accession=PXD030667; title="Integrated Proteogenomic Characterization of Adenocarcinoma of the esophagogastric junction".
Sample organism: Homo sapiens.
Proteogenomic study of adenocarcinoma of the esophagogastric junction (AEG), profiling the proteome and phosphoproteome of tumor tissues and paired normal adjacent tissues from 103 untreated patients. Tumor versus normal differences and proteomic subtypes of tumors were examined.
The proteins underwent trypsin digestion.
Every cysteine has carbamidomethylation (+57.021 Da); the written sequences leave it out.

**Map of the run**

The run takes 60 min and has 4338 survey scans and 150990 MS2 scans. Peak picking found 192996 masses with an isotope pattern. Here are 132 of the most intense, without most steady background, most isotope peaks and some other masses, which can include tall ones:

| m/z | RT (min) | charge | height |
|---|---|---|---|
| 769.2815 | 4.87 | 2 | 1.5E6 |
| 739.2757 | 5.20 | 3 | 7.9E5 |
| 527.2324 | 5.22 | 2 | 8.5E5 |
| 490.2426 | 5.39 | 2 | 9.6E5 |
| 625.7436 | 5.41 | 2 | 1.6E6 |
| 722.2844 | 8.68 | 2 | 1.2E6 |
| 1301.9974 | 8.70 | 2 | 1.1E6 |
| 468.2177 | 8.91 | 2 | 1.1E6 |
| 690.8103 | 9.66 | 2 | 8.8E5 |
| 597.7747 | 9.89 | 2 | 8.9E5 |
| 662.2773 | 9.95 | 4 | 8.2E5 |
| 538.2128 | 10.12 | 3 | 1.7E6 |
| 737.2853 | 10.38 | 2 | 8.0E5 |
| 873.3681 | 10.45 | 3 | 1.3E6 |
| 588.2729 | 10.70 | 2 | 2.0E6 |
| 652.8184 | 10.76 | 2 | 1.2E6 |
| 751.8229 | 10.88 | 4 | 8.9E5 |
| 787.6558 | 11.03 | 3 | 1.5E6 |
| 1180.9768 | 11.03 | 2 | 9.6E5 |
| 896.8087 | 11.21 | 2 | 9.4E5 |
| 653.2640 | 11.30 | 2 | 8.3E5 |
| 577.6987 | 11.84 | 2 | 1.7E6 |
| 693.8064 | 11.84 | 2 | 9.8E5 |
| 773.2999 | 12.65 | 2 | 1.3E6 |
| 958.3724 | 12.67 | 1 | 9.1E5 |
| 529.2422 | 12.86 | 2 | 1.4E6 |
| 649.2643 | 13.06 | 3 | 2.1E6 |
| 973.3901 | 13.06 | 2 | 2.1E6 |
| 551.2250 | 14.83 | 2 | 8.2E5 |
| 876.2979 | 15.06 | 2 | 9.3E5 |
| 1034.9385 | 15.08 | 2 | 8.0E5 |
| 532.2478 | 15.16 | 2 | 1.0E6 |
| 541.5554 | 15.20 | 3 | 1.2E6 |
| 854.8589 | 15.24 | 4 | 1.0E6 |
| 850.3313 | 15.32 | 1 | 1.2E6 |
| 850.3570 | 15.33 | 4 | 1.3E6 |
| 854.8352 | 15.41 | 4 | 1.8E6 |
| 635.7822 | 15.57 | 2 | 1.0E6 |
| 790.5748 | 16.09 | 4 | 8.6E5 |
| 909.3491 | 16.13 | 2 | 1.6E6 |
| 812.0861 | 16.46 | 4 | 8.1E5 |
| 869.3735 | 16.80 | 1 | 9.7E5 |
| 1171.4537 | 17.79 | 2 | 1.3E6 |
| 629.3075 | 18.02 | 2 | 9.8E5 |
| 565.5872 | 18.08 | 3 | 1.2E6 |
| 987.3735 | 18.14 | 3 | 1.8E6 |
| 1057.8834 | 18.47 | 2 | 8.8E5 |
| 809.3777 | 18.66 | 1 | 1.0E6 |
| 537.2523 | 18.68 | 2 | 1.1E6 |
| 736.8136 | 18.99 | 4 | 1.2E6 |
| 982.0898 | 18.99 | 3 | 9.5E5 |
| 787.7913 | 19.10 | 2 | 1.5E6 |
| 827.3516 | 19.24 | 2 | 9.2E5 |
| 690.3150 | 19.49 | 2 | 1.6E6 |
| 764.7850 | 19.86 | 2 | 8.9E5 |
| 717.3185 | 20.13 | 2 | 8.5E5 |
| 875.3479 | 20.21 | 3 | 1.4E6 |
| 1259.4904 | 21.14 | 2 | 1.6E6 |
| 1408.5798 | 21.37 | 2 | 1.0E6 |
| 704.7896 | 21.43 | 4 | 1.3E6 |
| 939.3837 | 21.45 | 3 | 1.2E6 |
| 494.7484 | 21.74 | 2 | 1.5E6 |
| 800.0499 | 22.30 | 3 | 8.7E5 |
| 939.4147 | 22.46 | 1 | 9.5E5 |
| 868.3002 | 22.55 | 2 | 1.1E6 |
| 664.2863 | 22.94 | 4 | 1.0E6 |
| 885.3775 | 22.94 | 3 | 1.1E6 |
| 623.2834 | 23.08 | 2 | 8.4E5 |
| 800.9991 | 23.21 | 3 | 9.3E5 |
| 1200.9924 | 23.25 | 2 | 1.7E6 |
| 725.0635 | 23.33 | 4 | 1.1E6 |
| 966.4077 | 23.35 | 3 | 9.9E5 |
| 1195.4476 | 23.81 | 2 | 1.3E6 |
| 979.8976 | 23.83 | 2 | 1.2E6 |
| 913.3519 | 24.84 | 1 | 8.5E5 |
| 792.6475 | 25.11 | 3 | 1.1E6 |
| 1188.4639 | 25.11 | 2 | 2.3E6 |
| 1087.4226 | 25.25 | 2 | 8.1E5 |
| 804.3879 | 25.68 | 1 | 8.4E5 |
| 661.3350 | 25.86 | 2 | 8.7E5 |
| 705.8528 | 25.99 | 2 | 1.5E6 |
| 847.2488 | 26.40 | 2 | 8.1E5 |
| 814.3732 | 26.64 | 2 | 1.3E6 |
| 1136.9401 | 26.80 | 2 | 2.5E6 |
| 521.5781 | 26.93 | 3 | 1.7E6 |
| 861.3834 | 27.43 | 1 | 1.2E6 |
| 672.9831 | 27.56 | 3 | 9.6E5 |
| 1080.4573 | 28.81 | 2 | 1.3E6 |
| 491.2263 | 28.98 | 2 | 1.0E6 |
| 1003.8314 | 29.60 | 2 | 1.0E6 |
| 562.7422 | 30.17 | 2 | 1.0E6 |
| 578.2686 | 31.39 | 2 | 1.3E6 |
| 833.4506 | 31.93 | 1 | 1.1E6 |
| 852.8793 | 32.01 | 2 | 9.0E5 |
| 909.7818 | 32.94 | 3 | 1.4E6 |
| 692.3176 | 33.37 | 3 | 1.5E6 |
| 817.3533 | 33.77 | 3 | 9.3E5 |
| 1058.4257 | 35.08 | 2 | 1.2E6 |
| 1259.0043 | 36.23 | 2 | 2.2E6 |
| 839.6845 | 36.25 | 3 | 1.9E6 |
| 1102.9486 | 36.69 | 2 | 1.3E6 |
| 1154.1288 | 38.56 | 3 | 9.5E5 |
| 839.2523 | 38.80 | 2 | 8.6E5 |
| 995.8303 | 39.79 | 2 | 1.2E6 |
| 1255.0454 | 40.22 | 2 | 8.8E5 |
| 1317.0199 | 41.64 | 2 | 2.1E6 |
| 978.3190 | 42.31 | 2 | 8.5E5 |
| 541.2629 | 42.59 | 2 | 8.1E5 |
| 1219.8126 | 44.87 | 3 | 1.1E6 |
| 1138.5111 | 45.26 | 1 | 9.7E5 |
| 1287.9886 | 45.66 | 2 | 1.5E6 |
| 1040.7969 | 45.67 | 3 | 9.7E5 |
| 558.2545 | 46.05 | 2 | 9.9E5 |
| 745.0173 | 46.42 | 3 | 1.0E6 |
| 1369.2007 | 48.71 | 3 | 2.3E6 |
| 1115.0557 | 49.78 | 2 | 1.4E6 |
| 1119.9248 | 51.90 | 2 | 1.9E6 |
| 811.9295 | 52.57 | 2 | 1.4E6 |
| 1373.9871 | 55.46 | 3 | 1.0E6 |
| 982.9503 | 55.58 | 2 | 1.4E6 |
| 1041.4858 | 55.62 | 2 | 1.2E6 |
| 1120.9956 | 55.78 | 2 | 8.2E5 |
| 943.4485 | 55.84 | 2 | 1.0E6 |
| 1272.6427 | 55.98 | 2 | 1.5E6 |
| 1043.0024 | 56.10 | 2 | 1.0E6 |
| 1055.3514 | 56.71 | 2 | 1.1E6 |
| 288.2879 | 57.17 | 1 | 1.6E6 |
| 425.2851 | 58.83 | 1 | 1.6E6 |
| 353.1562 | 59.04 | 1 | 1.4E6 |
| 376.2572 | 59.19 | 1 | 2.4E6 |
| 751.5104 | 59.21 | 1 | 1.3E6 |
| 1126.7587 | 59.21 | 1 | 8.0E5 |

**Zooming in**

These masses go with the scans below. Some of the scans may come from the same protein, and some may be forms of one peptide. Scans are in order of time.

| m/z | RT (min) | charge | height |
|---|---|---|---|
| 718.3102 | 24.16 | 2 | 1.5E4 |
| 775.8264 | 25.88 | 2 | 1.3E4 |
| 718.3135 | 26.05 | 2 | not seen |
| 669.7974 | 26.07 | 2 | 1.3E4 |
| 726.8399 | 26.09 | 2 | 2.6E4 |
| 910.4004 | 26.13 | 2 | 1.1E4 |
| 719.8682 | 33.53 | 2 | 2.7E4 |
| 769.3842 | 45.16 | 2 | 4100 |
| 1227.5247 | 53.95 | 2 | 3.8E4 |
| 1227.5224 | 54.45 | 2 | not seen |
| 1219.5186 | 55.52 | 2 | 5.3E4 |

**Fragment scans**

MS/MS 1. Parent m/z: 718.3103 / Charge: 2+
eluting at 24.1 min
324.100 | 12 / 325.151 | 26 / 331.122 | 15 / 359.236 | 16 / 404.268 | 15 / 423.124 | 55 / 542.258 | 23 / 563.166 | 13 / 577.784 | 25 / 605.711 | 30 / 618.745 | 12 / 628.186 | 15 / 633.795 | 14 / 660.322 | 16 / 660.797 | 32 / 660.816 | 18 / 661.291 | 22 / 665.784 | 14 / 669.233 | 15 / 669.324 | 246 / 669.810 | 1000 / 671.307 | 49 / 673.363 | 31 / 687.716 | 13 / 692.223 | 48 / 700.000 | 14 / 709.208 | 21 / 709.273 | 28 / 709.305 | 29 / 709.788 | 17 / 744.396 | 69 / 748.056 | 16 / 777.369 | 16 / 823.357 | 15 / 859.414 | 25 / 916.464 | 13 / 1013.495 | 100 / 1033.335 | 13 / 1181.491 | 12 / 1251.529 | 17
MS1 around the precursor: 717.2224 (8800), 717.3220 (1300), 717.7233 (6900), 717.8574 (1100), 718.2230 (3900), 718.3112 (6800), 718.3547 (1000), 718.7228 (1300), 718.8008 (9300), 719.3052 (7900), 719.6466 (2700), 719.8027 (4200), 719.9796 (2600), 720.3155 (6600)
Likeliest peptide: PSAS[Phospho]PGDAGEQAIR
Conf.: confident, 98%
Peak annotations:
* 669.324 = prec-H3PO4++
* 1013.495 = y10
* 744.396 = y7
* 423.124 = b4
* 692.223 = b7
* 673.363 = y6
* 709.305 = prec-H2O++
* 325.151 = b4-H3PO4
* 859.414 = y8
* 709.788 = prec-NH3++
* 1251.529 = y12
* 359.236 = y3

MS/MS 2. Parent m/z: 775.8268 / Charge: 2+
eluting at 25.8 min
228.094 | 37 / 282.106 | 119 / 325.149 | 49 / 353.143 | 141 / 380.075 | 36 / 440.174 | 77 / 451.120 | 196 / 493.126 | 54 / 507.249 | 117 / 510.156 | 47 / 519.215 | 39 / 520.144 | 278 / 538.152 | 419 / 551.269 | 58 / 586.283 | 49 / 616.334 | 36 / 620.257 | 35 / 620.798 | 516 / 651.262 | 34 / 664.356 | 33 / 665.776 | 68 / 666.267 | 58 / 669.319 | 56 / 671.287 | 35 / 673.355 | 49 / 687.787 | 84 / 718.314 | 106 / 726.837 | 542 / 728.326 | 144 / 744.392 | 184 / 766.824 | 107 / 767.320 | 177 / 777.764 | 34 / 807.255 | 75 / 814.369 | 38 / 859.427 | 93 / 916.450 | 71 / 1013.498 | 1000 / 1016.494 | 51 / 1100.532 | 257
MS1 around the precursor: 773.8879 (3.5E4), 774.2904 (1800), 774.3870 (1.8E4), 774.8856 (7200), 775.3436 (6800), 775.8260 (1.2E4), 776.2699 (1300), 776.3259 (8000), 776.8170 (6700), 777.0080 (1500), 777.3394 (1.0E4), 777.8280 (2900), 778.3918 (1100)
Relative to scan 1, the neutral mass is about 115.03 Da heavier. Recurring here: that scan's y6, y7, y8 and y10. Moved by the same mass: that scan's b4 to 538.152 (b5 here), b7 to 807.255 (b8 here).
Likeliest peptide: DPS[Phospho]ASPGDAGEQAIR
Conf.: confident, 99%
Peak annotations:
* 1013.498 = y10
* 726.837 = prec-H3PO4++
* 620.798 = y13-H3PO4++
* 538.152 = b5
* 520.144 = b5-H2O
* 1100.532 = y11
* 451.120 = b4
* 744.392 = y7
* 767.320 = prec-NH3++
* 353.143 = b4-H3PO4
* 282.106 = b3-H3PO4
* 507.249 = y10++
* 766.824 = prec-H2O++
* 718.314 = y14++
* 859.427 = y8
* 440.174 = b5-H3PO4
* 807.255 = b8
* 916.450 = y9
* 669.319 = y14-H3PO4++
* 673.355 = y6
* 586.283 = y12++
* 510.156 = a5
* 616.334 = y5

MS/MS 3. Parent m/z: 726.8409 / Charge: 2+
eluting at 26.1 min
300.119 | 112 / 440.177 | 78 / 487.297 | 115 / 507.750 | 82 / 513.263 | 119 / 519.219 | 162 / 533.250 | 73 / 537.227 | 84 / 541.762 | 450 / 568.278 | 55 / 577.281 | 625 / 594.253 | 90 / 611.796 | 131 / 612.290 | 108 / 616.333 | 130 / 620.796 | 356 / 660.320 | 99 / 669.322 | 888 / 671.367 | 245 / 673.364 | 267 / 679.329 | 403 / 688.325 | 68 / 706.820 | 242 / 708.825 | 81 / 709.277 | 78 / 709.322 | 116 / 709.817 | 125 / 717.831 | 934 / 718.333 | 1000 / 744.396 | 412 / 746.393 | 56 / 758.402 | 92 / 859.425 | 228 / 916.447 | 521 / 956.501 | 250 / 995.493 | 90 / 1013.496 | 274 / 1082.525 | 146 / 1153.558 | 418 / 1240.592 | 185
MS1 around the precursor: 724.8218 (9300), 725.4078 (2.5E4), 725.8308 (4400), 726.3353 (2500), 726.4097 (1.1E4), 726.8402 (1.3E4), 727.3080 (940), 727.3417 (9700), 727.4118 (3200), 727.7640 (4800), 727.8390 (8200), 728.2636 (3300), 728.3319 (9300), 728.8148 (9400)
Relative to scan 2, this peptide measures about 97.97 Da lighter. Shared peaks include scan 2's y5, y6, y7, y8, y9 and y10. Moved by the same mass, divided by the ion's charge: that scan's b5 to 440.177, b8 to 709.277, y14++ to 669.322.
Likeliest peptide: DPSAS[Dehydrated]PGDAGEQAIR
Conf.: fairly confident, 90%
Peak annotations:
* 718.333 = prec-NH3++
* 717.831 = prec-H2O++
* 669.322 = y14++
* 577.281 = y12++
* 916.447 = y9
* 541.762 = y11++
* 1153.558 = y12
* 744.396 = y7
* 620.796 = y13++
* 1013.496 = y10
* 673.364 = y6
* 859.425 = y8
* 1240.592 = y13
* 519.219 = b6-H2O
* 1082.525 = y11
* 611.796 = y13-H2O++
* 616.333 = y5
* 487.297 = y4
* 300.119 = b3
* 612.290 = y13-NH3++
* 660.320 = y14-H2O++
* 594.253 = b7
* 995.493 = y10-H2O
* 537.227 = b6
* 440.177 = b5
* 709.277 = b8
* 533.250 = y11-NH3++
* 568.278 = y12-H2O++

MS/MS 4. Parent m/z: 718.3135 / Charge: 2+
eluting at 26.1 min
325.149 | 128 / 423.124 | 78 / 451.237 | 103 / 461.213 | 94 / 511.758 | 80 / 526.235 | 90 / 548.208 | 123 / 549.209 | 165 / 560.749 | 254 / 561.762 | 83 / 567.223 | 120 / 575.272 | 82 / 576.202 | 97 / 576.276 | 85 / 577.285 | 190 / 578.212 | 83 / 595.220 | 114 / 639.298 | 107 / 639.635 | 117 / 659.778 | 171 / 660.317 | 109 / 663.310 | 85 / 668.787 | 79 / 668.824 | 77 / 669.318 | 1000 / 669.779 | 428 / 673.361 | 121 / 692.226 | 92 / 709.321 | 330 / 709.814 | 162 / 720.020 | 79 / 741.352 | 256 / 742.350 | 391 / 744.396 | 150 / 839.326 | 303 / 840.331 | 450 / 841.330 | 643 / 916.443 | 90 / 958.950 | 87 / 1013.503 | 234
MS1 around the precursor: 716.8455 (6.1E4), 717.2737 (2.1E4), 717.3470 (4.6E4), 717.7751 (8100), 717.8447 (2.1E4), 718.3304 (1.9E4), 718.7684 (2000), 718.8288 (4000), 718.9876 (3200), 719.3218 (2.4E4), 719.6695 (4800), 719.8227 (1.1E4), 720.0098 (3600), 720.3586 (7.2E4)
Same precursor as scan 1, but 2 min later. Recurring here: scan 1's b4, b7, y6, y7 and y10.
Likeliest peptide: PSAS[Phospho]PGDAGEQAIR
Conf.: leaning, 65%
Also possible: PS[Phospho]ASPGDAGEQAIR [doubtful, 10%]; something unlisted [doubtful, 25%]
Same sequence; the site is what is uncertain.
Peak annotations (first sequence):
* 669.318 = prec-H3PO4++
* 669.779 = y13++
* 1013.503 = y10
* 577.285 = y12-H3PO4++
* 744.396 = y7
* 325.149 = b4-H3PO4
* 673.361 = y6
* 692.226 = b7
* 916.443 = y9
* 423.124 = b4

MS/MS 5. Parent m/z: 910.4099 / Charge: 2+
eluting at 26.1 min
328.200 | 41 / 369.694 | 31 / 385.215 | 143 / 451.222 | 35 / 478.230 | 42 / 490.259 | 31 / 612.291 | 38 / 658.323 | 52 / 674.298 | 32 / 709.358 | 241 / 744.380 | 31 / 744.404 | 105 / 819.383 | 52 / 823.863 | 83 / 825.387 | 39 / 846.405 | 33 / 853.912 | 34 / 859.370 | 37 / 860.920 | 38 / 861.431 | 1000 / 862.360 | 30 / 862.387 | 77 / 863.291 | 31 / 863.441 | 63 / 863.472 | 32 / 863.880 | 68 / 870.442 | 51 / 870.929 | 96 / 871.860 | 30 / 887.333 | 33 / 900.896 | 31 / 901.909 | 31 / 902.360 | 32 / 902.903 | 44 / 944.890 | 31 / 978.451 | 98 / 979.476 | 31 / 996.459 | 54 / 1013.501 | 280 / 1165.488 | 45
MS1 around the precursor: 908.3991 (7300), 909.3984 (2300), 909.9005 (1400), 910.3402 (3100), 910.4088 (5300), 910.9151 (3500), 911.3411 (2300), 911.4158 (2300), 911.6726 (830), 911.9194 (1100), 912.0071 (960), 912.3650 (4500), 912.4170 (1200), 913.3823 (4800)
Likeliest peptide: LRDPSAS[Phospho]PGDAGEQAIR
Conf.: leaning, 75%
Also possible: LRDPS[Phospho]ASPGDAGEQAIR [doubtful, 5%]; something unlisted [doubtful, 20%]
Same sequence; the site is what is uncertain.
Peak annotations (first sequence):
* 861.431 = prec-H3PO4++
* 1013.501 = y10
* 709.358 = b7-H3PO4
* 385.215 = b3
* 744.404 = y7
* 978.451 = b10-H3PO4
* 863.441 = b9-H3PO4
* 996.459 = y10-NH3
* 901.909 = prec-NH3++

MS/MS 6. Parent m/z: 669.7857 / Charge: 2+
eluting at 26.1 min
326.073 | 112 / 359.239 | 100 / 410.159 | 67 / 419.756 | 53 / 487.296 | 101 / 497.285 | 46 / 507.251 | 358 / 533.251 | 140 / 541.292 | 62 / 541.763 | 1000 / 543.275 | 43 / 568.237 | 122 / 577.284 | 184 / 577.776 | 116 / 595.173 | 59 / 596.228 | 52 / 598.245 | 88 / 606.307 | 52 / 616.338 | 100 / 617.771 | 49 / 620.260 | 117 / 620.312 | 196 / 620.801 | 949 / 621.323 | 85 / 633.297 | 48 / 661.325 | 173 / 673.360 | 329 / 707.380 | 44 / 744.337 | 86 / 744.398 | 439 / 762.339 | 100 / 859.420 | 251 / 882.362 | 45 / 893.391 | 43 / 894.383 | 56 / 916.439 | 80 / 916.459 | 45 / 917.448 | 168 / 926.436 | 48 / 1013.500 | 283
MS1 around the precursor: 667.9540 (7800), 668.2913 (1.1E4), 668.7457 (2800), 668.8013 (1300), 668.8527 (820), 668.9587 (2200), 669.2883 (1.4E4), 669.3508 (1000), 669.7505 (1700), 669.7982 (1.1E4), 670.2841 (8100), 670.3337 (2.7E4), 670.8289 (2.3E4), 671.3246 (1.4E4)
Against scan 1, the neutral mass is about 97.05 Da lighter. Shared peaks include that scan's y3, y6, y7, y8 and y10. Shifted by that mass: scan 1's b4 to 326.073 (b3 here), b7 to 595.173 (b6 here).
Likeliest peptide: SAS[Phospho]PGDAGEQAIR
Conf.: fairly confident, 95%
Peak annotations:
* 541.763 = y11-H3PO4++
* 620.801 = prec-H3PO4++
* 744.398 = y7
* 507.251 = y10++
* 673.360 = y6
* 1013.500 = y10
* 859.420 = y8
* 577.284 = y12-H3PO4++
* 568.237 = b7-H3PO4
* 326.073 = b3
* 487.296 = y4
* 359.239 = y3
* 616.338 = y5
* 916.439 = y9
* 595.173 = b6
* 882.362 = b10-H3PO4

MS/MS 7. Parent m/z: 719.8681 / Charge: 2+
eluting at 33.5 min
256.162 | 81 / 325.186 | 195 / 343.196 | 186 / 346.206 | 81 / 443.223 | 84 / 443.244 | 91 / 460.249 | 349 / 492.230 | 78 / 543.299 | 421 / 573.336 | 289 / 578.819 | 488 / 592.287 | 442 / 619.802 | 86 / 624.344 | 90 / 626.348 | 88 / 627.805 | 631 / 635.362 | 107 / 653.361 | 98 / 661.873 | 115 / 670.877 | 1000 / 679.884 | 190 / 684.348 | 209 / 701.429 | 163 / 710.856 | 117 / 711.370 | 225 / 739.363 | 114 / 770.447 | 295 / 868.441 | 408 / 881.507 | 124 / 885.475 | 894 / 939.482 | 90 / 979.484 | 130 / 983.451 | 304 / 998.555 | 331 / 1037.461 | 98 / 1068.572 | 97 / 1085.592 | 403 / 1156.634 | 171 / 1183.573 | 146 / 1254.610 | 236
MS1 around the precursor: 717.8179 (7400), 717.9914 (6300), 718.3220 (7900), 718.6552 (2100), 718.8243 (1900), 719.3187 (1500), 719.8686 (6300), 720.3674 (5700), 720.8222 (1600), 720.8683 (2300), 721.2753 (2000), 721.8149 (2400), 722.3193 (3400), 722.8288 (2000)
Likeliest peptide: ALASIDS[Phospho]KLNQAK
Conf.: confident, 99%
Peak annotations:
* 670.877 = prec-H3PO4++
* 885.475 = y8-H3PO4
* 627.805 = y11++
* 578.819 = y11-H3PO4++
* 592.287 = y10++
* 543.299 = y10-H3PO4++
* 1085.592 = y10-H3PO4
* 460.249 = y4
* 998.555 = y9-H3PO4
* 983.451 = y8
* 770.447 = y7-H3PO4
* 573.336 = y5
* 1254.610 = y11
* 684.348 = y12++
* 325.186 = b4-H2O
* 343.196 = b4
* 1156.634 = y11-H3PO4
* 701.429 = y6
* 1183.573 = y10
* 979.484 = b9
* 881.507 = b9-H3PO4
* 710.856 = prec-H2O++
* 635.362 = y12-H3PO4++
* 443.244 = y8-H3PO4++
* 443.223 = y4-NH3
* 256.162 = b3
* 346.206 = y3
* 492.230 = y8++

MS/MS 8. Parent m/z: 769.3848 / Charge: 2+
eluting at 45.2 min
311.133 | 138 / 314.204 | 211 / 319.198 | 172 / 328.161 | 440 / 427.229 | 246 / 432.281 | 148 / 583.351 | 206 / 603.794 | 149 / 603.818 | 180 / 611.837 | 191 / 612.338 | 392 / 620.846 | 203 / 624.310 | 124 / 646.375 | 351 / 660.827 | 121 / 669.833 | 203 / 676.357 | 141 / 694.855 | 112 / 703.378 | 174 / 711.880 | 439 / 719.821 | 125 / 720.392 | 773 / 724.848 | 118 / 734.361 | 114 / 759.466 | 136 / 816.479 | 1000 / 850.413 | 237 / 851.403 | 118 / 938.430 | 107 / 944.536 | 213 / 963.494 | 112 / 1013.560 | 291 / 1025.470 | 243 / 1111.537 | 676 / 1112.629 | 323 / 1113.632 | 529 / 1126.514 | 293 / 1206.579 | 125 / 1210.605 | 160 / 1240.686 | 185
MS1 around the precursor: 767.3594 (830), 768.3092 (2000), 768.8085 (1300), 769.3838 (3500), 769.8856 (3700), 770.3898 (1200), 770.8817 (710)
Likeliest peptide: AQQVS[Phospho]QGLDVLTAK
Conf.: confident, 99%
Peak annotations:
* 816.479 = y8
* 720.392 = prec-H3PO4++
* 1111.537 = y10
* 328.161 = b3
* 646.375 = y6
* 1112.629 = y11-H3PO4
* 1013.560 = y10-H3PO4
* 427.229 = b4
* 944.536 = y9
* 314.204 = int. VLT
* 620.846 = y12-H3PO4++
* 669.833 = y12++
* 1240.686 = y12-H3PO4
* 319.198 = y3
* 1210.605 = y11
* 432.281 = y4
* 311.133 = b3-NH3
* 759.466 = y7
* 624.310 = b6-H3PO4
* 660.827 = y12-H2O++

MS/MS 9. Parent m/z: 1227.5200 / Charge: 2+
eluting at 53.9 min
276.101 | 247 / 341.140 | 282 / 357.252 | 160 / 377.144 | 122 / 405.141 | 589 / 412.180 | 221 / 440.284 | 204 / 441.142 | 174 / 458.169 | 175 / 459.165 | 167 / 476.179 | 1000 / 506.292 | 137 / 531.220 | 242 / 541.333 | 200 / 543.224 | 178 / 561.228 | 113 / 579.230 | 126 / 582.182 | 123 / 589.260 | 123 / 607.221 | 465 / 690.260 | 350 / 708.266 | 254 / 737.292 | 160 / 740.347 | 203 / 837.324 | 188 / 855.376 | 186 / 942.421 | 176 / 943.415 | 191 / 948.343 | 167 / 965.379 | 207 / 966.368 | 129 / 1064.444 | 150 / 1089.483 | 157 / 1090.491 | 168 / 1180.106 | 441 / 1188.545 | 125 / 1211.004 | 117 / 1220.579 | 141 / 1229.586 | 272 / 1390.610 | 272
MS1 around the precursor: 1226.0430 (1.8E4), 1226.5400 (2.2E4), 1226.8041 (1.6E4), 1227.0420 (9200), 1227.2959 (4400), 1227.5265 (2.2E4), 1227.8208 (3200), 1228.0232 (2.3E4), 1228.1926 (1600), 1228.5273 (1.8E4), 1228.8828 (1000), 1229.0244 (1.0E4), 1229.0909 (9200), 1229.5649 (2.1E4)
Likeliest peptide: M[Oxidation]QEAMTQEVSDVFSDTTT[Phospho]PIK
Conf.: confident, 98%
Peak annotations:
* 476.179 = b4
* 405.141 = b3
* 607.221 = b5
* 690.260 = b6-H2O
* 1390.610 = y12
* 708.266 = b6
* 276.101 = b2
* 412.180 = b4-CH4SO
* 965.379 = b8
* 440.284 = y4-H3PO4
* 740.347 = y6
* 541.333 = y5-H3PO4
* 855.376 = y7
* 543.224 = b5-CH4SO
* 942.421 = y8
* 458.169 = b4-H2O
* 1090.491 = y9 M+1
* 948.343 = b8-NH3
* 357.252 = y3
* 1089.483 = y9
* 1064.444 = b9
* 1188.545 = y10
* 377.144 = a3

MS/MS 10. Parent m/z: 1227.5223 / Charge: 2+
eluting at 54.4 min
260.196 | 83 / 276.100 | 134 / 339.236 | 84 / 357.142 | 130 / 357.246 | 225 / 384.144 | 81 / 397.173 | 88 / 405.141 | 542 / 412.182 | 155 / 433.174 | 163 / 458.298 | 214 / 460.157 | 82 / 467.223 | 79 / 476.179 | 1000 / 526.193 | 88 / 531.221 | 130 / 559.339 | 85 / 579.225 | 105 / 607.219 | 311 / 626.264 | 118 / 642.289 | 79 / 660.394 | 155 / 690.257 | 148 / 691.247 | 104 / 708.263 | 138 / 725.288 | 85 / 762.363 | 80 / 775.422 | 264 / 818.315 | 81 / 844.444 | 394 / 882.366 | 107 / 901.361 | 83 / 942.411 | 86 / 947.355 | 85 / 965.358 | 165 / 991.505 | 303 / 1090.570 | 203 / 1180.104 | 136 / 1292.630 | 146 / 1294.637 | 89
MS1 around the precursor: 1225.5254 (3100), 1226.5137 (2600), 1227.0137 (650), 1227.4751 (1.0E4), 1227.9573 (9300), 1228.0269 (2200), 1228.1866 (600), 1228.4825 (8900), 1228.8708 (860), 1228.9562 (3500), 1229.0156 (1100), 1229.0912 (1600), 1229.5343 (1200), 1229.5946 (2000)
The same precursor as scan 9. A modification may sit on another residue here, which would move the fragments between the two sites. Recurring here: scan 9's b2, b3, b4, b5, b6, b8, y3 and y8.
Likeliest peptide: M[Oxidation]QEAMTQEVSDVFS[Phospho]DTTTPIK
Conf.: confident, 98%
Peak annotations:
* 476.179 = b4
* 405.141 = b3
* 844.444 = y8-H3PO4
* 607.219 = b5
* 991.505 = y9-H3PO4
* 775.422 = y7
* 357.246 = y3
* 458.298 = y4
* 1090.570 = y10-H3PO4
* 965.358 = b8
* 433.174 = int. EAMT
* 660.394 = y6
* 412.182 = b4-CH4SO
* 690.257 = b6-H2O
* 1292.630 = y12-H3PO4
* 708.263 = b6
* 276.100 = b2
* 579.225 = a5
* 691.247 = b6-NH3
* 942.411 = y8
* 559.339 = y5
* 947.355 = b8-H2O
* 339.236 = y3-H2O
* 260.196 = y2
* 818.315 = b7-H2O

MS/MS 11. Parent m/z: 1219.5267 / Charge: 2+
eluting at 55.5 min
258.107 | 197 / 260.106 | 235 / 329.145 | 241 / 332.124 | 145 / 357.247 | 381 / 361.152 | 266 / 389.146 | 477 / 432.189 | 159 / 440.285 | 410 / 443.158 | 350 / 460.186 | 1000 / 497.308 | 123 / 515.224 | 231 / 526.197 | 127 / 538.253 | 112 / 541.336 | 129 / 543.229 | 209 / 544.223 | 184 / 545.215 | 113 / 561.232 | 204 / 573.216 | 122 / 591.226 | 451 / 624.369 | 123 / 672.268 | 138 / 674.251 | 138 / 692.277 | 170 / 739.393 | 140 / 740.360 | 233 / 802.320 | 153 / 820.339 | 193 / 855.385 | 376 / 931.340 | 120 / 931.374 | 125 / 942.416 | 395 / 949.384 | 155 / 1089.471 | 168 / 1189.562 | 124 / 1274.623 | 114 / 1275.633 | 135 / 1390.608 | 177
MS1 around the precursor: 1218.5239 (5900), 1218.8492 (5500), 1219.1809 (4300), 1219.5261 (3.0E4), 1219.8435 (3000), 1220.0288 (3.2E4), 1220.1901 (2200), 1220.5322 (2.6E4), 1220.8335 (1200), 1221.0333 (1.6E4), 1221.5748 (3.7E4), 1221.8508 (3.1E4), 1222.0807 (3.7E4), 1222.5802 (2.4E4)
Compared with scan 9, the neutral mass is about 15.99 Da lighter. Shared peaks include scan 9's y3, y6, y7, y8, y9 and y12. Moved by the same mass: that scan's b3 to 389.146, b4 to 460.186, b5 to 591.226, b6 to 692.277, b8 to 949.384.
Likeliest peptide: MQEAMTQEVSDVFSDTTT[Phospho]PIK
Conf.: confident, 98%
Peak annotations:
* 460.186 = b4
* 389.146 = b3
* 591.226 = b5
* 440.285 = y4-H3PO4
* 942.416 = y8
* 357.247 = y3
* 855.385 = y7
* 443.158 = b4-NH3
* 361.152 = a3
* 329.145 = int. QEA
* 260.106 = b2
* 740.360 = y6
* 258.107 = int. QE
* 820.339 = b7
* 1390.608 = y12
* 692.277 = b6
* 1089.471 = y9
* 432.189 = a4
* 949.384 = b8
* 802.320 = b7-H2O
* 332.124 = int. EAM
* 674.251 = b6-H2O
* 541.336 = y5-H3PO4
* 931.374 = b8-H2O
* 573.216 = b5-H2O
* 538.253 = y4

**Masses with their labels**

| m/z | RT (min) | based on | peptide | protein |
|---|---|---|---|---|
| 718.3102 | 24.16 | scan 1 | PSAS[Phospho]PGDAGEQAIR | VCL |
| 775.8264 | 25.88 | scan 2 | DPS[Phospho]ASPGDAGEQAIR | VCL |
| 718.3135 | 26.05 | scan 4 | PSAS[Phospho]PGDAGEQAIR (uncertain) | VCL, if the peptide is right |
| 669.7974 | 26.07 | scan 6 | SAS[Phospho]PGDAGEQAIR | VCL |
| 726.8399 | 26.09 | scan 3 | DPSAS[Dehydrated]PGDAGEQAIR | VCL |
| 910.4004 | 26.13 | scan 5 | LRDPSAS[Phospho]PGDAGEQAIR (uncertain) | VCL, if the peptide is right |
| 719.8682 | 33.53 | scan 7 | ALASIDS[Phospho]KLNQAK | VCL |
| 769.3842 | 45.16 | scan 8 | AQQVS[Phospho]QGLDVLTAK | VCL |
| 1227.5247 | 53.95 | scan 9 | M[Oxidation]QEAMTQEVSDVFSDTTT[Phospho]PIK | VCL |
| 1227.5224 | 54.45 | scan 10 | M[Oxidation]QEAMTQEVSDVFS[Phospho]DTTTPIK | VCL |
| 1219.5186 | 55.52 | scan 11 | MQEAMTQEVSDVFSDTTT[Phospho]PIK | VCL |

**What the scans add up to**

- Scans 1, 2, 3, 6, 7, 8, 9, 10 and 11: 6 peptides of Vinculin (VCL, P18206). These scans cover residues 269-281, 286-300, 353-366 and 587-607 of its 1134 residues. Scans 4 and 5 may belong here too.